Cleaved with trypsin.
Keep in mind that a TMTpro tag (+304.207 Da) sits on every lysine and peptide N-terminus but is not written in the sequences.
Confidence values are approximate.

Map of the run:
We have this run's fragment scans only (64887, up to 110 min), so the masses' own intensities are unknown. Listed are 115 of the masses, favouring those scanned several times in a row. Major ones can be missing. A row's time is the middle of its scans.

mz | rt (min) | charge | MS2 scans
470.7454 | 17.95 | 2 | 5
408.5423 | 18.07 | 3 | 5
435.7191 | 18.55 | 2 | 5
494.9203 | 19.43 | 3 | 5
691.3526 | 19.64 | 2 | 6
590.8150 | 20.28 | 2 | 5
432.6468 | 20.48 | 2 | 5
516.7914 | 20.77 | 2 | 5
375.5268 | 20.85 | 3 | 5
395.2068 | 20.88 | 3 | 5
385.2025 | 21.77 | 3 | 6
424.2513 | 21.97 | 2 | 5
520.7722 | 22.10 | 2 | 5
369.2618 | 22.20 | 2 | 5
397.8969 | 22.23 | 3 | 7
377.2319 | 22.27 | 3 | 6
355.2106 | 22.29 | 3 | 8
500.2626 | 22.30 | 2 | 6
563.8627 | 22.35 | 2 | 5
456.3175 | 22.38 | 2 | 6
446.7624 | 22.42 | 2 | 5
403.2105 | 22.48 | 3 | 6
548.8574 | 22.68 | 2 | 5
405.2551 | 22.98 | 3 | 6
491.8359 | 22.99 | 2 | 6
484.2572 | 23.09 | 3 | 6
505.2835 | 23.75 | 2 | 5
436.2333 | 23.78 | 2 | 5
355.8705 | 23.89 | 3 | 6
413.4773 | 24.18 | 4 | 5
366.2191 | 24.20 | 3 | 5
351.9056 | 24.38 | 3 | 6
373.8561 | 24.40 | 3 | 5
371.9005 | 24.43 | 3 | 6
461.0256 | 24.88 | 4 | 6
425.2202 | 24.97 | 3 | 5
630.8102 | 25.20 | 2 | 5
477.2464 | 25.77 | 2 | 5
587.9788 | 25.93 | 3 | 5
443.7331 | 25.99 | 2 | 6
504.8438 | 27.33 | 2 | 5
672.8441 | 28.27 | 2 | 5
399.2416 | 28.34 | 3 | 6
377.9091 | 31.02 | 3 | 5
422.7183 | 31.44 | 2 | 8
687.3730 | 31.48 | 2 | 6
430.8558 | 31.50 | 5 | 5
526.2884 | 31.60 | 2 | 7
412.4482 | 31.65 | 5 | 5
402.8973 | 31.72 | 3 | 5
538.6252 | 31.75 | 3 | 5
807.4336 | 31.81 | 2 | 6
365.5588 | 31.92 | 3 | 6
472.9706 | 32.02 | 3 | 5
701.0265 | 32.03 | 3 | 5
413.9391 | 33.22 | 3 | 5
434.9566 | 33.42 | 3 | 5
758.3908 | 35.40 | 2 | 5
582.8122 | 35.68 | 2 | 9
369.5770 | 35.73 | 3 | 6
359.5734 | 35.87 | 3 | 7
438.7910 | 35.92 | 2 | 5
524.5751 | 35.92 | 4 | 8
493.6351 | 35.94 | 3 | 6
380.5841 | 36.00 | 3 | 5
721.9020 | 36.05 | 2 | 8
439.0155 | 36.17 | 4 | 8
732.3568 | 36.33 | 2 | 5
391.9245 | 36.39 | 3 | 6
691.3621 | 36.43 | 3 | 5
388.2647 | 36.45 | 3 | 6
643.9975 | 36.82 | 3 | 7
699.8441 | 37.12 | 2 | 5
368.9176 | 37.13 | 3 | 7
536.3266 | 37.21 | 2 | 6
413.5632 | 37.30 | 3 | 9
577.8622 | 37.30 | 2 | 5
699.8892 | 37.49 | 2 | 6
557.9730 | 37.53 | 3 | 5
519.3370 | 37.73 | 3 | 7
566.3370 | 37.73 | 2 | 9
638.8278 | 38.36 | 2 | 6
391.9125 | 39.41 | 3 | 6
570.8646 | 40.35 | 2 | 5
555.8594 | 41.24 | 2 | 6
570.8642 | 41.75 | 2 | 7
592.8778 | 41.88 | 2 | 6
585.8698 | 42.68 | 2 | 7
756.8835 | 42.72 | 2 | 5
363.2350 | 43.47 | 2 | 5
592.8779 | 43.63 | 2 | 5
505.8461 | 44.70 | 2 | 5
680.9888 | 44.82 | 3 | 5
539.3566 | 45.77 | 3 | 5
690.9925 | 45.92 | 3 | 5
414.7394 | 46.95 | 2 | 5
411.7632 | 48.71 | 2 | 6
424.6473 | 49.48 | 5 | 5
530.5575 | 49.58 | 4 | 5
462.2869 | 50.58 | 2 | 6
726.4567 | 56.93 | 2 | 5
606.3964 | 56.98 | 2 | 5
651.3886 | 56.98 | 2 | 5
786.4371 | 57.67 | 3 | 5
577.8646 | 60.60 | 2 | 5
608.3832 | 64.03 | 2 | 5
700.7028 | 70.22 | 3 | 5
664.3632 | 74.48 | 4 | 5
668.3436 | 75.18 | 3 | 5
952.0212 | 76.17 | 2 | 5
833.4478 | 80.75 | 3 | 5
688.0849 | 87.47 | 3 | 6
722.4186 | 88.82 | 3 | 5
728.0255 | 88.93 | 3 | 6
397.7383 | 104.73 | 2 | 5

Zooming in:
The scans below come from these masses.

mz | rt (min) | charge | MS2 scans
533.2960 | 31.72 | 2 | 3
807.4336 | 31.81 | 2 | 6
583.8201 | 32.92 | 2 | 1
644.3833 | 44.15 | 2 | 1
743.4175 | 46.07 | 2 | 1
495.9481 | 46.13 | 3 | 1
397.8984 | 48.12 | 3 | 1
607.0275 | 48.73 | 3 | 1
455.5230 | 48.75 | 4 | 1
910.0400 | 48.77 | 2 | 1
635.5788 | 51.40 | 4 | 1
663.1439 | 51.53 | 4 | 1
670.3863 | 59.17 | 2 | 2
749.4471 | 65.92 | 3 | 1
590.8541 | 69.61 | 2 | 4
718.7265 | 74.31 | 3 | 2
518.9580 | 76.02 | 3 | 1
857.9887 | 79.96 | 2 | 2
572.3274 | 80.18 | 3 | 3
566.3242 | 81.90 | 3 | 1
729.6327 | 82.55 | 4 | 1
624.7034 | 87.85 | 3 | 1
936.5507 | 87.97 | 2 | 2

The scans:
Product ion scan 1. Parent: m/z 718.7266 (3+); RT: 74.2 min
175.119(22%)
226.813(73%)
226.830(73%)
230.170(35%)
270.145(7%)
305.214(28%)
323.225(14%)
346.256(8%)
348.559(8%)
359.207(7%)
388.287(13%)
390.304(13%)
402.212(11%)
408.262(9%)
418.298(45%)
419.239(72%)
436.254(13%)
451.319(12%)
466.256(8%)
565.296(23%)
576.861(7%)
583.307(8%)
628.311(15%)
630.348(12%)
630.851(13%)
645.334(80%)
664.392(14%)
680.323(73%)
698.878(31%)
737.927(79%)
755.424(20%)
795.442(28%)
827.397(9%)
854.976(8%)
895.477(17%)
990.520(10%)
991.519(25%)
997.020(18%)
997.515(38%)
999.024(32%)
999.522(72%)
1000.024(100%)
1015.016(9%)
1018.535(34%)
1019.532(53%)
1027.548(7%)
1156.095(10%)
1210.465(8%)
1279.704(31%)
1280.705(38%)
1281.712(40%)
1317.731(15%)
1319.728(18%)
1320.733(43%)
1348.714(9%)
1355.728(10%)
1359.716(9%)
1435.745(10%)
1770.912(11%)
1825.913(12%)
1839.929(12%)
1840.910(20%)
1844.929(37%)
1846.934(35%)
Peptide: MEN[Deamidated]FKHLPEPFR, high
Marked peaks:
y5: 645.33
y9(2+): 737.93
b3: 680.32
y3: 419.24
b6(2+): 698.88
cleaved tag: 305.21
y10(2+): 795.44
b2: 565.30
y1: 175.12
b7(2+): 755.42
y7: 895.48
y5-NH3: 628.31
y8(2+): 664.39
b5(2+) 13C: 630.85
b1: 436.25
b5(2+): 630.35
y3-NH3: 402.21
b11(2+): 990.52
b4: 827.40
a1: 408.26

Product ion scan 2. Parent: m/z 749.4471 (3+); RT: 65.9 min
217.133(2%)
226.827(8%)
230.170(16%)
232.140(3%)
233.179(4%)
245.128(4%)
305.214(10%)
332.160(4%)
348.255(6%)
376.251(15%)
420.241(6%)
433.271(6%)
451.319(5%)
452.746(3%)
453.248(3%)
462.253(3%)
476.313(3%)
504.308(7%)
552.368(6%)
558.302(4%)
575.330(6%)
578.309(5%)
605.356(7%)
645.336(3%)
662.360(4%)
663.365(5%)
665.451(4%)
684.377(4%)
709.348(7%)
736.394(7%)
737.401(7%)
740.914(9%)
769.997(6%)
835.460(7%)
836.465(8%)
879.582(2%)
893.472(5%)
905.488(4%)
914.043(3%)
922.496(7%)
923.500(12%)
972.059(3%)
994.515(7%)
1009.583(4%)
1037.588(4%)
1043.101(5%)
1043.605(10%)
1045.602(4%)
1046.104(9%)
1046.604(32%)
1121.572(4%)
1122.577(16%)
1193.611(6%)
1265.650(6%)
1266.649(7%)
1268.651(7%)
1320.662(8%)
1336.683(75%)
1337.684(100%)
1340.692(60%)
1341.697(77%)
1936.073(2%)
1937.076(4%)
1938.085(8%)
Peptide: DGTMPEKLTLTK, low; or DGTMPEKLTITK, low
Leucine and isoleucine cannot be told apart here.
Marked peaks for the first candidate:
cleaved tag: 305.21
b8(2+): 740.91
b4: 709.35
b1: 420.24
y2: 552.37
y1: 451.32
b3: 578.31
b7(2+): 684.38
y3: 665.45
y11(2+): 914.04
y5: 879.58
Another precursor seems to contribute: AGATMVSPFVGR, 2+, precursor 748.91. Ions: y2 232.14, b2 433.27, b3 504.31, y5 575.33, b4 605.36, y6 662.36, b5 736.39, b6 835.46, b7 922.50, y11 1121.57

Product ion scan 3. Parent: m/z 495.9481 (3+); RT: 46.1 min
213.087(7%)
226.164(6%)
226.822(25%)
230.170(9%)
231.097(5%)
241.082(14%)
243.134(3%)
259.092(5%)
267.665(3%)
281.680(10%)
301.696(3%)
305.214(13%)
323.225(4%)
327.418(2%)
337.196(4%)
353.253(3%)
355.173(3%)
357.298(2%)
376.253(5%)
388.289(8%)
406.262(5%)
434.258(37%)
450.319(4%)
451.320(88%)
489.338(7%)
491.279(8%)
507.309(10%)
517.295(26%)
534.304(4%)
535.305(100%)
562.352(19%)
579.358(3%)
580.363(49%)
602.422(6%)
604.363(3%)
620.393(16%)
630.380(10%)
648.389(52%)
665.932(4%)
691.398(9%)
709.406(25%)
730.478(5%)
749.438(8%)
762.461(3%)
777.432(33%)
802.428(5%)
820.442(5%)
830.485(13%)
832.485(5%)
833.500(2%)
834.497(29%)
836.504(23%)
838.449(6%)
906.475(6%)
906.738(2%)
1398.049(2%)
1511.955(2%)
Peptide: ETLEEEK, high
Marked peaks:
b2: 535.31
y1: 451.32
b3: 648.39
y2: 580.36
b1: 434.26
b4: 777.43
b2-H2O: 517.30
y3: 709.41
y2-H2O: 562.35
a3: 620.39
int. EE-H2O: 241.08
cleaved tag: 305.21
b3-H2O: 630.38
a2: 507.31
y2-H2O(2+): 281.68
y3-H2O: 691.40
a4: 749.44
y1(2+): 226.16
y4: 838.45
b5: 906.48
int. EE: 259.09
a1: 406.26
int. EE-CO: 231.10
y4-H2O: 820.44
int. LE: 243.13

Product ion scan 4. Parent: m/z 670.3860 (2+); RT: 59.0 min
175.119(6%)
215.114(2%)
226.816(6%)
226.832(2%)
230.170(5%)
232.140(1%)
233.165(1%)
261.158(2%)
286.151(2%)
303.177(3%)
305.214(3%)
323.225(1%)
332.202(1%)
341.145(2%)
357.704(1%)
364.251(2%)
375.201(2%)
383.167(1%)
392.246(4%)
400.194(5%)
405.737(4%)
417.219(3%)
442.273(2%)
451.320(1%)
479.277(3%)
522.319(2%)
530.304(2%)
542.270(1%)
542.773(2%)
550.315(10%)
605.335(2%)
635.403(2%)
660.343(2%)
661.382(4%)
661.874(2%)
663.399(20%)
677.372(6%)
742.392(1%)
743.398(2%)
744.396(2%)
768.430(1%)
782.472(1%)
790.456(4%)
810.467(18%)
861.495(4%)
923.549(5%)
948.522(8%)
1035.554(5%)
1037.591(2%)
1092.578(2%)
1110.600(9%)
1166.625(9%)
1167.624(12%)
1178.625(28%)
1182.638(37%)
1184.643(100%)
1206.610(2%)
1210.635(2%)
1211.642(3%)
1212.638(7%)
Peptide: SSAIFINAGR, high
Marked peaks:
b4: 663.40
b5: 810.47
b3: 550.32
y9: 948.52
y1: 175.12
y6: 677.37
b6: 923.55
y4-NH3: 400.19
b1: 392.25
parent-H2O(2+): 661.38
y8: 861.50
y7: 790.46
y4: 417.22
b2: 479.28
y3: 303.18
cleaved tag: 305.21
y5: 530.30
b7: 1037.59
y3-NH3: 286.15
y2-NH3: 215.11
a4: 635.40
a1: 364.25
y6-NH3: 660.34
parent-NH3(2+): 661.87
a3: 522.32
int. FIN: 375.20
y2: 232.14
a5: 782.47

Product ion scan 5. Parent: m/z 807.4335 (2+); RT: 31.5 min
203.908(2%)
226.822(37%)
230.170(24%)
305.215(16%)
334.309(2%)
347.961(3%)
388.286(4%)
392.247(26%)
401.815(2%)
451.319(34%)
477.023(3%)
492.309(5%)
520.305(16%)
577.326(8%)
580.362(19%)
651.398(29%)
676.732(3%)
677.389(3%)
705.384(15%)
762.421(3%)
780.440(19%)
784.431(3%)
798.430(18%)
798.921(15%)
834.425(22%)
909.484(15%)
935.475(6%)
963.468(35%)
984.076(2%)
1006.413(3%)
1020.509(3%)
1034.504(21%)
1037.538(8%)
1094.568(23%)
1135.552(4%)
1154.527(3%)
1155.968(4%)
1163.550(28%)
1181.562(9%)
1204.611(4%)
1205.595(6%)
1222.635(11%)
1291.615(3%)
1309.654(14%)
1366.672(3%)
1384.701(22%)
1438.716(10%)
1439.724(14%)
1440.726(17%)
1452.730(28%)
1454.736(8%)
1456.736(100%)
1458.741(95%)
Peptide: SQGQEEAEK, high
Marked peaks:
b6: 963.47
y1: 451.32
y3: 651.40
b8: 1163.55
b1: 392.25
y7: 1094.57
b5: 834.43
b7: 1034.50
y2: 580.36
y4: 780.44
parent-H2O(2+): 798.43
b2: 520.31
cleaved tag: 305.22
y5: 909.48
b4: 705.38
parent-NH3(2+): 798.92
b3: 577.33
y6: 1037.54
y8-NH3: 1205.60
a6: 935.48
a2: 492.31
y8-H2O: 1204.61
a8: 1135.55
a4: 677.39
y6-NH3: 1020.51

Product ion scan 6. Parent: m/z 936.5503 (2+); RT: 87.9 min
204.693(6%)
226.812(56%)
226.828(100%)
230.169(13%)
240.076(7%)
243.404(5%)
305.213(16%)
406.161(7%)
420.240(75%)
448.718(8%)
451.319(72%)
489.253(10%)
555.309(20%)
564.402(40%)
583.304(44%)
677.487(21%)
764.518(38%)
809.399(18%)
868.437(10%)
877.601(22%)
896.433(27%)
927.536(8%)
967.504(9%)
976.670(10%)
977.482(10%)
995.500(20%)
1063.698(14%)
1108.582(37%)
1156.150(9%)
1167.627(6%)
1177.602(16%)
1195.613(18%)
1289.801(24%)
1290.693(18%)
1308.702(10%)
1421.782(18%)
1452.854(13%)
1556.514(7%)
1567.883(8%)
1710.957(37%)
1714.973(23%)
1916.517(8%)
Peptide: DYPESVLSLIK, high
Marked peaks:
b1: 420.24
y1: 451.32
b2: 583.30
y2: 564.40
y4: 764.52
b7: 1108.58
b5: 896.43
y9: 1289.80
y5: 877.60
y3: 677.49
b6: 995.50
a2: 555.31
b4: 809.40
b9-H2O: 1290.69
b8: 1195.61
b10: 1421.78
b8-H2O: 1177.60
cleaved tag: 305.21
y7: 1063.70
y10: 1452.85
b6-H2O: 977.48
a5: 868.44
b9: 1308.70
y6: 976.67
a6: 967.50

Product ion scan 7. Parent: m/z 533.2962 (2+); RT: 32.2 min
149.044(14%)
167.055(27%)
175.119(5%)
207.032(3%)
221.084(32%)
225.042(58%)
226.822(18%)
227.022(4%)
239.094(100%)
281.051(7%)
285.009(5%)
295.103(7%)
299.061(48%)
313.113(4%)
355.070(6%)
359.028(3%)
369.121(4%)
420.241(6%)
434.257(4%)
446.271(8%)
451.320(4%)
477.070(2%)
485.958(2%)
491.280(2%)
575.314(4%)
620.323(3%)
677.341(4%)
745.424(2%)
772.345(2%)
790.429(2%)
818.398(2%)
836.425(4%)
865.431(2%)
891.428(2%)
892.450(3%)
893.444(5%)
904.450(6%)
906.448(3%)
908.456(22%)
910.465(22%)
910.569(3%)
Peptide: GEEGLTR, medium
Marked peaks:
y4: 446.27
y1: 175.12
b4: 677.34
y5: 575.31
b3: 620.32
b5: 790.43
b2: 491.28

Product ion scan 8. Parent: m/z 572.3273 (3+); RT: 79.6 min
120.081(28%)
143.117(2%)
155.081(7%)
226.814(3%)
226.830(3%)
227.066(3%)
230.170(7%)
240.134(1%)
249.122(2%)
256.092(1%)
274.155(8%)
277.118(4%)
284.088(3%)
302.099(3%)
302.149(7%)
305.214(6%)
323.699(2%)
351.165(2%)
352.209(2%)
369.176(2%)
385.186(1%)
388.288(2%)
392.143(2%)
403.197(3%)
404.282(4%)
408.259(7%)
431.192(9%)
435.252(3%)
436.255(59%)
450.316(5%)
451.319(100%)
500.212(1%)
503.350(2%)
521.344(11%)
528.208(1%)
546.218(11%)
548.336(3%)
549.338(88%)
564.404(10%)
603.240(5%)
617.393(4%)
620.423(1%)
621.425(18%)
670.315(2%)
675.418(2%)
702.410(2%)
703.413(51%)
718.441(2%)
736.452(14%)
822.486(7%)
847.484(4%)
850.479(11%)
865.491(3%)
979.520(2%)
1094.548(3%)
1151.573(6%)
Peptide: MIPGFEDGIK, high
Marked peaks:
y1: 451.32
b2: 549.34
b1: 436.26
b4: 703.41
immonium F: 120.08
y3: 621.43
y4: 736.45
int. PGFED: 546.22
b5: 850.48
a2: 521.34
y2: 564.40
int. PGFE: 431.19
a5: 822.49
a1: 408.26
int. PGF: 302.15
int. PG: 155.08
cleaved tag: 305.21
b8: 1151.57
int. PGFEDG: 603.24
int. FE: 277.12
y5-H2O: 847.48
y5: 865.49
b7: 1094.55
int. EDG-H2O: 284.09
int. EDG: 302.10
int. FED: 392.14
int. FE-CO: 249.12
y4-H2O: 718.44
b6: 979.52
a4: 675.42

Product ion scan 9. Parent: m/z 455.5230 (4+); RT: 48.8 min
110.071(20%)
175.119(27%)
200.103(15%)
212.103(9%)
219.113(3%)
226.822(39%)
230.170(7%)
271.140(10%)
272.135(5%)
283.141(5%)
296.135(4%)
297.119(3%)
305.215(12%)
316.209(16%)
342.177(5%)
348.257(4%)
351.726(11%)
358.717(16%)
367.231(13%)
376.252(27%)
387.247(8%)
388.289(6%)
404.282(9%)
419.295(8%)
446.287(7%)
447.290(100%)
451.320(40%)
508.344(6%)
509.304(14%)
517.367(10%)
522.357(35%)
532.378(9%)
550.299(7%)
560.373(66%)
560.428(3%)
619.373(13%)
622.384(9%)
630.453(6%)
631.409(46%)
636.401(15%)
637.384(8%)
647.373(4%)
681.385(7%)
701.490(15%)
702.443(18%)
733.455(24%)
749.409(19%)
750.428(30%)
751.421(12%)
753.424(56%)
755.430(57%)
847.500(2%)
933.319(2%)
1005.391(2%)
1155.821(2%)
Peptide: AAIAAAQANPNAK, high
Marked peaks:
b2: 447.29
b3: 560.37
b4: 631.41
y1: 451.32
y2: 522.36
b1: 376.25
y4: 733.46
b5: 702.44
y4-NH3(2+): 358.72
int. AQ: 200.10
y3: 636.40
y4(2+): 367.23
y3-NH3: 619.37
cleaved tag: 305.22
int. AAQ: 271.14
int. NP: 212.10
a3: 532.38
a2: 419.30
int. AAAQ: 342.18
int. ANP: 283.14
a1: 348.26
y5: 847.50

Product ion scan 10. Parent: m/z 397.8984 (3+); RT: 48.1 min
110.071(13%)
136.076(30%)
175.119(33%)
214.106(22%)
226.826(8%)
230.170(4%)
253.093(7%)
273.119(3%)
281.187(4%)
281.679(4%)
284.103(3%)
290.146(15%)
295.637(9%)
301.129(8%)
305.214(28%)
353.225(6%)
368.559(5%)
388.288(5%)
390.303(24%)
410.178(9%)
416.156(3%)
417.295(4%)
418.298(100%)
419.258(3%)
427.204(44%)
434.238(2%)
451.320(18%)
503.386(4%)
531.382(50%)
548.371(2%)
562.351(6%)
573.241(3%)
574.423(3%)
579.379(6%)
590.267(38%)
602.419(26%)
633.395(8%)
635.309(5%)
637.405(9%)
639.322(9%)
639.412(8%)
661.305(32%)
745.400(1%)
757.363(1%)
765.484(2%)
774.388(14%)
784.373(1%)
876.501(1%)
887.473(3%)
Peptide: LLAYHDR, high
Marked peaks:
b1: 418.30
b2: 531.38
y3: 427.20
y4: 590.27
y1: 175.12
y5: 661.31
immonium Y: 136.08
cleaved tag: 305.21
b3: 602.42
a1: 390.30
y3(2+): 214.11
y2: 290.15
y6: 774.39
immonium H: 110.07
y3-NH3: 410.18
y4(2+): 295.64
int. YH: 301.13
int. HD: 253.09
a2: 503.39
y4-NH3: 573.24
y2-NH3: 273.12
int. YHD: 416.16
a3: 574.42
b4: 765.48
y6-NH3: 757.36

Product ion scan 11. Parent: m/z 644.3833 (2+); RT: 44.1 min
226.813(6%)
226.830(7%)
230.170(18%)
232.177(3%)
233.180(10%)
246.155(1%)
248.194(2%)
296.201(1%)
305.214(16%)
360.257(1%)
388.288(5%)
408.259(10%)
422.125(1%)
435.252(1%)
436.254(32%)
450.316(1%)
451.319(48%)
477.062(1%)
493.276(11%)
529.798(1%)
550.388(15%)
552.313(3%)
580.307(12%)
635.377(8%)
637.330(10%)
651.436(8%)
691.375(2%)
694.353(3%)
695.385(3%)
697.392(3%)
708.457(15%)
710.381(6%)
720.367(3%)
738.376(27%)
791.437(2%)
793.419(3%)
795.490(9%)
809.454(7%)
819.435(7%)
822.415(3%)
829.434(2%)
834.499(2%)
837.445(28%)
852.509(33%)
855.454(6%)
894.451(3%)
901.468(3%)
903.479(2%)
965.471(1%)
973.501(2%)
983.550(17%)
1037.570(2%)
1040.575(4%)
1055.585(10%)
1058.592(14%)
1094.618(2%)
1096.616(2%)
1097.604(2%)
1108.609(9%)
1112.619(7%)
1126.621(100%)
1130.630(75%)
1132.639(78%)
Peptide: MGSGTVK, high
Marked peaks:
y1: 451.32
y6: 852.51
b1: 436.25
b6: 837.45
b5: 738.38
cleaved tag: 305.21
y2: 550.39
y4: 708.46
b3: 580.31
b2: 493.28
b4: 637.33
a1: 408.26
y5: 795.49
y3: 651.44
parent-H2O(2+): 635.38
b6-H2O: 819.44
a6: 809.45
a5: 710.38
a3: 552.31
b5-H2O: 720.37
y6-H2O: 834.50

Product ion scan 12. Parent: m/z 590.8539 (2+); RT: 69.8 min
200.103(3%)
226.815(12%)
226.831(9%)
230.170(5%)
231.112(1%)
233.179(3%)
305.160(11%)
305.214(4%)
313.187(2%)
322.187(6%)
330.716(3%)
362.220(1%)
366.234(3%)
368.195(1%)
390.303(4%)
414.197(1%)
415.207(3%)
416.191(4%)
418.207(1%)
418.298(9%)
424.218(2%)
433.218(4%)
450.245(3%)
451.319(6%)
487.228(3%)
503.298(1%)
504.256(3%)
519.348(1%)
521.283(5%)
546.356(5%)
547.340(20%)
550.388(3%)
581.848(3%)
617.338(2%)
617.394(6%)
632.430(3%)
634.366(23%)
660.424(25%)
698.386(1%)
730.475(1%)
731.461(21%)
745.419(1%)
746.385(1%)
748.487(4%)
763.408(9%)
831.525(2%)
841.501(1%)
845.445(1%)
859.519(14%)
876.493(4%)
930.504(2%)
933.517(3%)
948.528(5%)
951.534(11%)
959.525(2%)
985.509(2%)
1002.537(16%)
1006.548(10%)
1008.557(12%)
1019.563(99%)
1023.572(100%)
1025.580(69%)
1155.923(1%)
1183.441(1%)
Peptide: LELAQFR, high
Marked peaks:
b3: 660.42
y5: 634.37
b4: 731.46
b2: 547.34
b5: 859.52
y2-NH3: 305.16
y6: 763.41
b1: 418.30
y2: 322.19
y4: 521.28
cleaved tag: 305.21
y3-NH3: 433.22
a1: 390.30
parent-H2O(2+): 581.85
y4-NH3: 504.26
a3: 632.43
y3: 450.25
int. LAQ: 313.19
y5-NH3: 617.34
a5: 831.53
a2: 519.35
b5-H2O: 841.50
y6-NH3: 746.39

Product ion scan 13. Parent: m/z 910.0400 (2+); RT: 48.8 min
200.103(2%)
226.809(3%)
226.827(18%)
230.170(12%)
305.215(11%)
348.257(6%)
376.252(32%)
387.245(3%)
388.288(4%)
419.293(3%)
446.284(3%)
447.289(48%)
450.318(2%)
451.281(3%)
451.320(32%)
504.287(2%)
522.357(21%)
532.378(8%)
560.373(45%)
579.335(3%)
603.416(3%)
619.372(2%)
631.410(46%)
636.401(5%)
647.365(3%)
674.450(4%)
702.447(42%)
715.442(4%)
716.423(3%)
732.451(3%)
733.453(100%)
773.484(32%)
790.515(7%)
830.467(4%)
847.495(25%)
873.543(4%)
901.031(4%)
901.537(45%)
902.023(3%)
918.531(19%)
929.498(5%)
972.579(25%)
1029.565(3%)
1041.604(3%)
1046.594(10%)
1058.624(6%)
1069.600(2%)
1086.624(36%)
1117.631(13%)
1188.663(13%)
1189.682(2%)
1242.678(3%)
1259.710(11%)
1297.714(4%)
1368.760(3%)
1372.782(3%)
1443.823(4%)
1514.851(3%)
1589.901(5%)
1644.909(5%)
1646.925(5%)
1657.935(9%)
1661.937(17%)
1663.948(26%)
Same neutral mass as scan 9, at another charge and at about the same time. Shared peaks include that scan's b3, b4, b5, y1, y2, y3, y4 and y5.
Peptide: AAIAAAQANPNAK, high
Marked peaks:
y4: 733.45
b2: 447.29
b4: 631.41
b3: 560.37
b7: 901.54
b5: 702.45
b9: 1086.62
b6: 773.48
b1: 376.25
y1: 451.32
y5: 847.50
b8: 972.58
y2: 522.36
y6: 918.53
y9: 1188.66
y8: 1117.63
y10: 1259.71
cleaved tag: 305.22
y7: 1046.59
a3: 532.38
a1: 348.26
a9: 1058.62
y3: 636.40
a7: 873.54
y4-H2O: 715.44
y12: 1443.82
y5-NH3: 830.47
parent-H2O(2+): 901.03
b11: 1297.71
a5: 674.45
y11: 1372.78
y4-NH3: 716.42
y7-NH3: 1029.57
a2: 419.29
b12: 1368.76
a4: 603.42
y10-NH3: 1242.68
b9-NH3: 1069.60
y3-NH3: 619.37
int. AQ: 200.10

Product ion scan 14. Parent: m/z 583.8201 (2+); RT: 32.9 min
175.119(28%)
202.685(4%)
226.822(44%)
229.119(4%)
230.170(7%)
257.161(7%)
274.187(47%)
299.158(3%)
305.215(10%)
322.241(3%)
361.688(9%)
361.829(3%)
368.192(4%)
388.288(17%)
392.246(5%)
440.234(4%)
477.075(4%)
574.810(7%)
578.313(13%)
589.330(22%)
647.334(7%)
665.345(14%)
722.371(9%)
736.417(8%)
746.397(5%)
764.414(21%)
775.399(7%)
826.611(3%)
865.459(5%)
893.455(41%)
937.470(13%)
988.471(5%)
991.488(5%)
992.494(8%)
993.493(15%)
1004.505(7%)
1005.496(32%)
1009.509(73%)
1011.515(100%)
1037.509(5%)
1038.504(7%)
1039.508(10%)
Peptide: SGESVEVR, high
Marked peaks:
y2: 274.19
b6: 893.46
y1: 175.12
y5: 589.33
b5: 764.41
b4: 665.35
b3: 578.31
cleaved tag: 305.22
a5: 736.42
y7: 775.40
y2-NH3: 257.16
parent-H2O(2+): 574.81
b4-H2O: 647.33
a6: 865.46
b5-H2O: 746.40
b1: 392.25

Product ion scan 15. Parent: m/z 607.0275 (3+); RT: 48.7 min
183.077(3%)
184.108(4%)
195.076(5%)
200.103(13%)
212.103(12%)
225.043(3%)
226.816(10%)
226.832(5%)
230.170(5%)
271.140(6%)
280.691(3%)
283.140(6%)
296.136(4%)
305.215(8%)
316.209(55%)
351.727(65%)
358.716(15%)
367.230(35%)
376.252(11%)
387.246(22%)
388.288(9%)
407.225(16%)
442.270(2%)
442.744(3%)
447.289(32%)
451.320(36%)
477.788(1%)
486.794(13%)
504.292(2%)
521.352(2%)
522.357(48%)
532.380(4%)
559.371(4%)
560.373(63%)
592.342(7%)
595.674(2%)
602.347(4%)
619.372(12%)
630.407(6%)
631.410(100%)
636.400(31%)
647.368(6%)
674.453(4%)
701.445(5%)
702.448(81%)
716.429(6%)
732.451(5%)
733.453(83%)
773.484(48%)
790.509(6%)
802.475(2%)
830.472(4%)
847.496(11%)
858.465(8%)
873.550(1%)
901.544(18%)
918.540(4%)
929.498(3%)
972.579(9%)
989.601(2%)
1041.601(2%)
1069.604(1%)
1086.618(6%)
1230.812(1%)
Same neutral mass as scan 9, in a different charge state and at about the same time. The peaks in common include that scan's b4, b5, y1, y2, y3, y4, y4(2+) and y5.
Peptide: AAIAAAQANPNAK, high
Marked peaks:
b4: 631.41
y4: 733.45
b5: 702.45
b3: 560.37
b6: 773.48
y2: 522.36
y1: 451.32
y4(2+): 367.23
b2: 447.29
y3: 636.40
b7: 901.54
y4-NH3(2+): 358.72
int. AQ: 200.10
int. NP: 212.10
y3-NH3: 619.37
b1: 376.25
y5: 847.50
b8: 972.58
cleaved tag: 305.22
y4-NH3: 716.43
b9: 1086.62
int. ANP: 283.14
int. AAQ: 271.14
a3: 532.38
y6: 918.54
y5-NH3: 830.47
int. NP-CO: 184.11
a5: 674.45
a7: 873.55
b9-NH3: 1069.60

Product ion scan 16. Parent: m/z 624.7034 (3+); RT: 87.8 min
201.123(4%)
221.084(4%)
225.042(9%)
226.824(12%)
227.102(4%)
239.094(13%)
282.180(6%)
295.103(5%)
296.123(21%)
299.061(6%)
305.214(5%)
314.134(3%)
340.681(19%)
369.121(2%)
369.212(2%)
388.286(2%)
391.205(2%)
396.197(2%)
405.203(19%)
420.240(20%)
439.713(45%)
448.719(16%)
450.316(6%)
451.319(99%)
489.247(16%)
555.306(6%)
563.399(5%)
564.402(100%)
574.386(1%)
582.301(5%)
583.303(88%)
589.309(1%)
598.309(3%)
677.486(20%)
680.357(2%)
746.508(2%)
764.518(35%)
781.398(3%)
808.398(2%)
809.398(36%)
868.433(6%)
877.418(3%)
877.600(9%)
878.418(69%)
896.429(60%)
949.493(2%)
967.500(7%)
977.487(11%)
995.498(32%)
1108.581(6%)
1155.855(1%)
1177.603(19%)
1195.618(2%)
Same neutral mass as scan 6, at another charge and at about the same time. The peaks in common include scan 6's b6, b7, b8, y1, y2, y3, y4 and y5.
Peptide: DYPESVLSLIK, high
Marked peaks:
y2: 564.40
y1: 451.32
b2: 583.30
b5-H2O: 878.42
b5: 896.43
b4: 809.40
y4: 764.52
b6: 995.50
int. PES-H2O: 296.12
b1: 420.24
y3: 677.49
b8-H2O: 1177.60
b6-H2O: 977.49
y5: 877.60
a6: 967.50
a5: 868.43
a2: 555.31
b7: 1108.58
cleaved tag: 305.21
int. PE: 227.10
int. LS: 201.12
int. PES: 314.13
a4: 781.40
y4-H2O: 746.51
b8: 1195.62
b3: 680.36

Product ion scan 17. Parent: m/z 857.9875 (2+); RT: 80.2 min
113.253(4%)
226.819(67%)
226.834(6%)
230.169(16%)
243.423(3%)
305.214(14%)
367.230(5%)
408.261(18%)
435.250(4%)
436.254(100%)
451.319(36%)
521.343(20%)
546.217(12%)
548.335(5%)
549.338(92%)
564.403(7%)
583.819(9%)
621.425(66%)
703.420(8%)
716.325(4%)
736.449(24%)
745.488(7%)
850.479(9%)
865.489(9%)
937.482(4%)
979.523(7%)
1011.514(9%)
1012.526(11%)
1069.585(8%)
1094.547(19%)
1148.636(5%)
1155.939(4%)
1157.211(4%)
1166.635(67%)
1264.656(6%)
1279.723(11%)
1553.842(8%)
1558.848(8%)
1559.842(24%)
The same neutral mass as scan 8, at another charge. Shared peaks include scan 8's b5, b6, b7, y1, y2, y3, y4 and y5.
Peptide: MIPGFEDGIK, high
Marked peaks:
b1: 436.25
b2: 549.34
y8: 1166.64
y3: 621.43
y1: 451.32
y4: 736.45
a2: 521.34
b7: 1094.55
a1: 408.26
cleaved tag: 305.21
int. PGFED: 546.22
y9: 1279.72
y8(2+): 583.82
b5: 850.48
y5: 865.49
y7: 1069.59
y2: 564.40
b6: 979.52
b9: 1264.66
y8-H2O: 1148.64

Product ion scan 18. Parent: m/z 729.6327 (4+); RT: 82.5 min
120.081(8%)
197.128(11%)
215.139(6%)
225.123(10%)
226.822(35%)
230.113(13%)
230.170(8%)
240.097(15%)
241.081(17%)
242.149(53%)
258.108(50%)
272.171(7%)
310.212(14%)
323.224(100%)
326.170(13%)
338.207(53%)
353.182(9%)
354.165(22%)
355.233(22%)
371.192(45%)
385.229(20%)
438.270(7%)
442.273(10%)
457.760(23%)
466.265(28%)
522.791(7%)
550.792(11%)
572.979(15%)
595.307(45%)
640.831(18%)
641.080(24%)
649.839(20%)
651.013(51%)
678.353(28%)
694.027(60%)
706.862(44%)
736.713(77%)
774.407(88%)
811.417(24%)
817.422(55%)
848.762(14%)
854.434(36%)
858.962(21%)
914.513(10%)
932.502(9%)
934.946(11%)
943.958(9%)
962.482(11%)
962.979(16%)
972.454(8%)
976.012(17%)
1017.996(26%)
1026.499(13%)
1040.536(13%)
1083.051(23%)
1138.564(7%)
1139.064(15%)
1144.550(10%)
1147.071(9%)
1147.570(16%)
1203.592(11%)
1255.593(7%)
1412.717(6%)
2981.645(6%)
Peptide: unassigned

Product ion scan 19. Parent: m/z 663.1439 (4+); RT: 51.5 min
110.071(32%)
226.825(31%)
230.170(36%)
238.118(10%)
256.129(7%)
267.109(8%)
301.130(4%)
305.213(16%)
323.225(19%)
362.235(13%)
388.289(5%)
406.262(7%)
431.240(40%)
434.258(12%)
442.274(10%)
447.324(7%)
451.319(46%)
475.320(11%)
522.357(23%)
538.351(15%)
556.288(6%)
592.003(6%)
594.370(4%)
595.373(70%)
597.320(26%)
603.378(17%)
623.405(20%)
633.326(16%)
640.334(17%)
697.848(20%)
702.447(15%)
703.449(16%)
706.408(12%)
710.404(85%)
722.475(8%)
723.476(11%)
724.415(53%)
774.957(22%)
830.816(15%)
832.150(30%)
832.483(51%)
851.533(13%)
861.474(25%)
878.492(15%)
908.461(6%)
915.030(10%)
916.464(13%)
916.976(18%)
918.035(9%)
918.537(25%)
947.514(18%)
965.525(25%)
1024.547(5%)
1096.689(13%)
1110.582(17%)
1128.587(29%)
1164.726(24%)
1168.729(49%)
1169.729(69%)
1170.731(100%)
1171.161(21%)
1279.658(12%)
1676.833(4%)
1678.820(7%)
Peptide: LLKEYLPASYHEGSK as its M+2 isotope, fairly high
Marked peaks:
y3: 595.37
y4: 724.42
y1: 451.32
y5(2+): 431.24
immonium H: 110.07
y5: 861.47
y9(2+): 640.33
cleaved tag: 305.21
y2: 538.35
y9: 1279.66
y4-H2O: 706.41
int. PAS-H2O: 238.12
int. PAS: 256.13
y7(2+): 556.29

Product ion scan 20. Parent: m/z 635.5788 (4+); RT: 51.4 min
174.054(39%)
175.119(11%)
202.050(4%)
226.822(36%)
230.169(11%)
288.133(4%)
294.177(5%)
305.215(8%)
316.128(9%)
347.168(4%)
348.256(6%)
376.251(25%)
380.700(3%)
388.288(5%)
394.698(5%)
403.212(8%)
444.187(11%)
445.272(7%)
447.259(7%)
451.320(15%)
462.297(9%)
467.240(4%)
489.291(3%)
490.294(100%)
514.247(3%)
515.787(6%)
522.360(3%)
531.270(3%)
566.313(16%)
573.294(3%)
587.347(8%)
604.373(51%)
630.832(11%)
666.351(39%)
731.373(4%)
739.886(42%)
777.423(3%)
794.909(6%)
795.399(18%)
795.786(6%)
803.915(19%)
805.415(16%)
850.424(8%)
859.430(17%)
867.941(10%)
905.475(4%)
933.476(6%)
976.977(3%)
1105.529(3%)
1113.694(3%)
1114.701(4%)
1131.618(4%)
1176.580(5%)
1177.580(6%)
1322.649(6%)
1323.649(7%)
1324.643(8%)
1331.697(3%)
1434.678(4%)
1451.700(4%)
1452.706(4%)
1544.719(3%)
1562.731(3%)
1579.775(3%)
Peptide: ANPW[Dioxidation]QQFAETHNKGDR, fairly high
Marked peaks:
b2: 490.29
int. NKG: 604.37
y10(2+): 739.89
y9(2+): 666.35
b1: 376.25
y11(2+): 803.92
y11-NH3(2+): 795.40
y12-NH3(2+): 859.43
y7(2+): 566.31
b4: 805.42
y1: 175.12
int. PW[Dioxidation]Q: 444.19
y8(2+): 630.83
y12(2+): 867.94
a2: 462.30
int. PW[Dioxidation]: 316.13
b3: 587.35
cleaved tag: 305.22
y5(2+): 447.26
b5: 933.48
y6(2+): 515.79
y11-H2O(2+): 794.91
a1: 348.26
a5: 905.48
int. PW[Dioxidation]-CO: 288.13
y3: 347.17
y7: 1131.62
y10-NH3(2+): 731.37
y13(2+): 976.98
y9: 1331.70
a4: 777.42

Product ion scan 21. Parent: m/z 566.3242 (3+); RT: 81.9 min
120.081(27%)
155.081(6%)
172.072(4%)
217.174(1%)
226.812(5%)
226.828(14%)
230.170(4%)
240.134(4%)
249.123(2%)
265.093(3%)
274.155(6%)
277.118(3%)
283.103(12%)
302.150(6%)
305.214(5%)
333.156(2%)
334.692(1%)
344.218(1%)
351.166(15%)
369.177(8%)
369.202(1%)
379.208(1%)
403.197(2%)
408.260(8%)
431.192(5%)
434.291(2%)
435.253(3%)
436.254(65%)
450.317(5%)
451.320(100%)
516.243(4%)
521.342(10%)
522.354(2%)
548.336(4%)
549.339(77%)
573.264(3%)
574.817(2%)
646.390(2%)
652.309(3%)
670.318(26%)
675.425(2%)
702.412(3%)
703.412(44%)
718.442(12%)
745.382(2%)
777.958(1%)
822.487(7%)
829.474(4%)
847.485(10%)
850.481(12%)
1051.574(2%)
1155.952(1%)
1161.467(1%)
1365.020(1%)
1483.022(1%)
Against scan 8, this peptide measures about 18.01 Da lighter. The peaks in common include that scan's b1, b2, b4, b5 and y1. Moved by the same mass: scan 8's y4 to 718.44, y5 to 847.49.
Peptide: MIPGFED[Dehydrated]GIK, fairly high
Marked peaks:
y1: 451.32
b2: 549.34
b1: 436.25
b4: 703.41
immonium F: 120.08
b5: 850.48
y4: 718.44
a2: 521.34
y5: 847.49
a1: 408.26
a5: 822.49
int. PGF: 302.15
int. PG: 155.08
cleaved tag: 305.21
int. PGFE: 431.19
y5-H2O: 829.47
int. FE: 277.12
int. FE-CO: 249.12
y7: 1051.57
y8(2+): 574.82
y1-NH3: 434.29
b3: 646.39

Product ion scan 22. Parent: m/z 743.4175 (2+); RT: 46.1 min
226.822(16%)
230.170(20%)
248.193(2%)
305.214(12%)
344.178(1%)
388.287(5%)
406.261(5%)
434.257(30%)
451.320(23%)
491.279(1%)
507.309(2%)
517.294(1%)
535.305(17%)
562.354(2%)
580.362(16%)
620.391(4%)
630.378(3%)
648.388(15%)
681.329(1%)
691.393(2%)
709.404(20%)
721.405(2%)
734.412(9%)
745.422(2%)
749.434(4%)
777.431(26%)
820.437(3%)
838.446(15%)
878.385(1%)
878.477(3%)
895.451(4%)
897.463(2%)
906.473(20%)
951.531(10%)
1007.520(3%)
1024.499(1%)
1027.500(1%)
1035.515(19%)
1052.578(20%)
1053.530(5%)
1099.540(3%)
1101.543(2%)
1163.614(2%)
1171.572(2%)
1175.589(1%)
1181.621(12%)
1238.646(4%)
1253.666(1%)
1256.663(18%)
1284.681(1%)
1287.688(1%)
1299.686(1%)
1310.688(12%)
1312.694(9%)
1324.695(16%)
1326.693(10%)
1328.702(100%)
Same neutral mass as scan 3, in a different charge state and at about the same time. The peaks in common include scan 3's b2, b3, b4, b5, y1, y2, y3 and y4.
Peptide: ETLEEEK, high
Marked peaks:
b1: 434.26
b4: 777.43
y1: 451.32
y3: 709.40
y6: 1052.58
b5: 906.47
b6: 1035.52
b2: 535.31
y2: 580.36
y4: 838.45
b3: 648.39
cleaved tag: 305.21
y5: 951.53
parent-H2O(2+): 734.41
a1: 406.26
a3: 620.39
a4: 749.43
a6: 1007.52
a5: 878.48
y4-H2O: 820.44
b3-H2O: 630.38
y3-H2O: 691.39
y2-H2O: 562.35
a2: 507.31
b2-H2O: 517.29
int. TLE: 344.18

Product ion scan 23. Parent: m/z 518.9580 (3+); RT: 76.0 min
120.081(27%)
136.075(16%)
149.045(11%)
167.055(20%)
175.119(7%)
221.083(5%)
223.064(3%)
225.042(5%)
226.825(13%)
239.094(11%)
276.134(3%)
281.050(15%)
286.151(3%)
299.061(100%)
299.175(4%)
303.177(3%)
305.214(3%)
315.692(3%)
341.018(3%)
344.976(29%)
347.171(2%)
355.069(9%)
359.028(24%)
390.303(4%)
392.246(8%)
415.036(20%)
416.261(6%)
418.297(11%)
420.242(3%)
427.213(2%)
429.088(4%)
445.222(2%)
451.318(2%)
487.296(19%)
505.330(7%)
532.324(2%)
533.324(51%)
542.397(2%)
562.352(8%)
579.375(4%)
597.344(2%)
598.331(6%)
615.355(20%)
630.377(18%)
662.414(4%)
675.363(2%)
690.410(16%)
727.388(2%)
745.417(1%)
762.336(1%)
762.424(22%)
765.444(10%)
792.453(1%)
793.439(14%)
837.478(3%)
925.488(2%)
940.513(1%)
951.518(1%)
Peptide: LDPYFQALQR, high
Marked peaks:
b2: 533.32
immonium F: 120.08
y6: 762.42
y5: 615.36
y4: 487.30
b3: 630.38
immonium Y: 136.08
b4: 793.44
b1: 418.30
a4: 765.44
a2: 505.33
y1: 175.12
y3: 416.26
y5-NH3: 598.33
a1: 390.30
y2-NH3: 286.15
cleaved tag: 305.21
y2: 303.18
y7: 925.49
int. FQA: 347.17
b5: 940.51

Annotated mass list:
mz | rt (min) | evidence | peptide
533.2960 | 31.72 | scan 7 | GEEGLTR (uncertain)
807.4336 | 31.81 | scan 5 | SQGQEEAEK
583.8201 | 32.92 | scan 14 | SGESVEVR
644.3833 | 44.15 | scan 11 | MGSGTVK
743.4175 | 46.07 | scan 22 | ETLEEEK
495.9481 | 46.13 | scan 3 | ETLEEEK
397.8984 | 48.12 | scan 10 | LLAYHDR
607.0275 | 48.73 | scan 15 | AAIAAAQANPNAK
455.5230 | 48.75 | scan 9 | AAIAAAQANPNAK
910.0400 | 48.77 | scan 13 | AAIAAAQANPNAK
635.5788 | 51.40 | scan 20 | ANPW[Dioxidation]QQFAETHNKGDR
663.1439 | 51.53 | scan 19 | LLKEYLPASYHEGSK as its M+2 isotope
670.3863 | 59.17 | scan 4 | SSAIFINAGR
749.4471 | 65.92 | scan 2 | DGTMPEKLTLTK (I or L uncertain)
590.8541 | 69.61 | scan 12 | LELAQFR
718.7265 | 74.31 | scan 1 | MEN[Deamidated]FKHLPEPFR
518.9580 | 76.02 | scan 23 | LDPYFQALQR
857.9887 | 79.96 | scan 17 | MIPGFEDGIK
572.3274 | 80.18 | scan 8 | MIPGFEDGIK
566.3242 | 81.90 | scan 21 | MIPGFED[Dehydrated]GIK
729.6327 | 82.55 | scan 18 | unassigned
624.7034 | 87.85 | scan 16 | DYPESVLSLIK
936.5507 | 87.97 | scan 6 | DYPESVLSLIK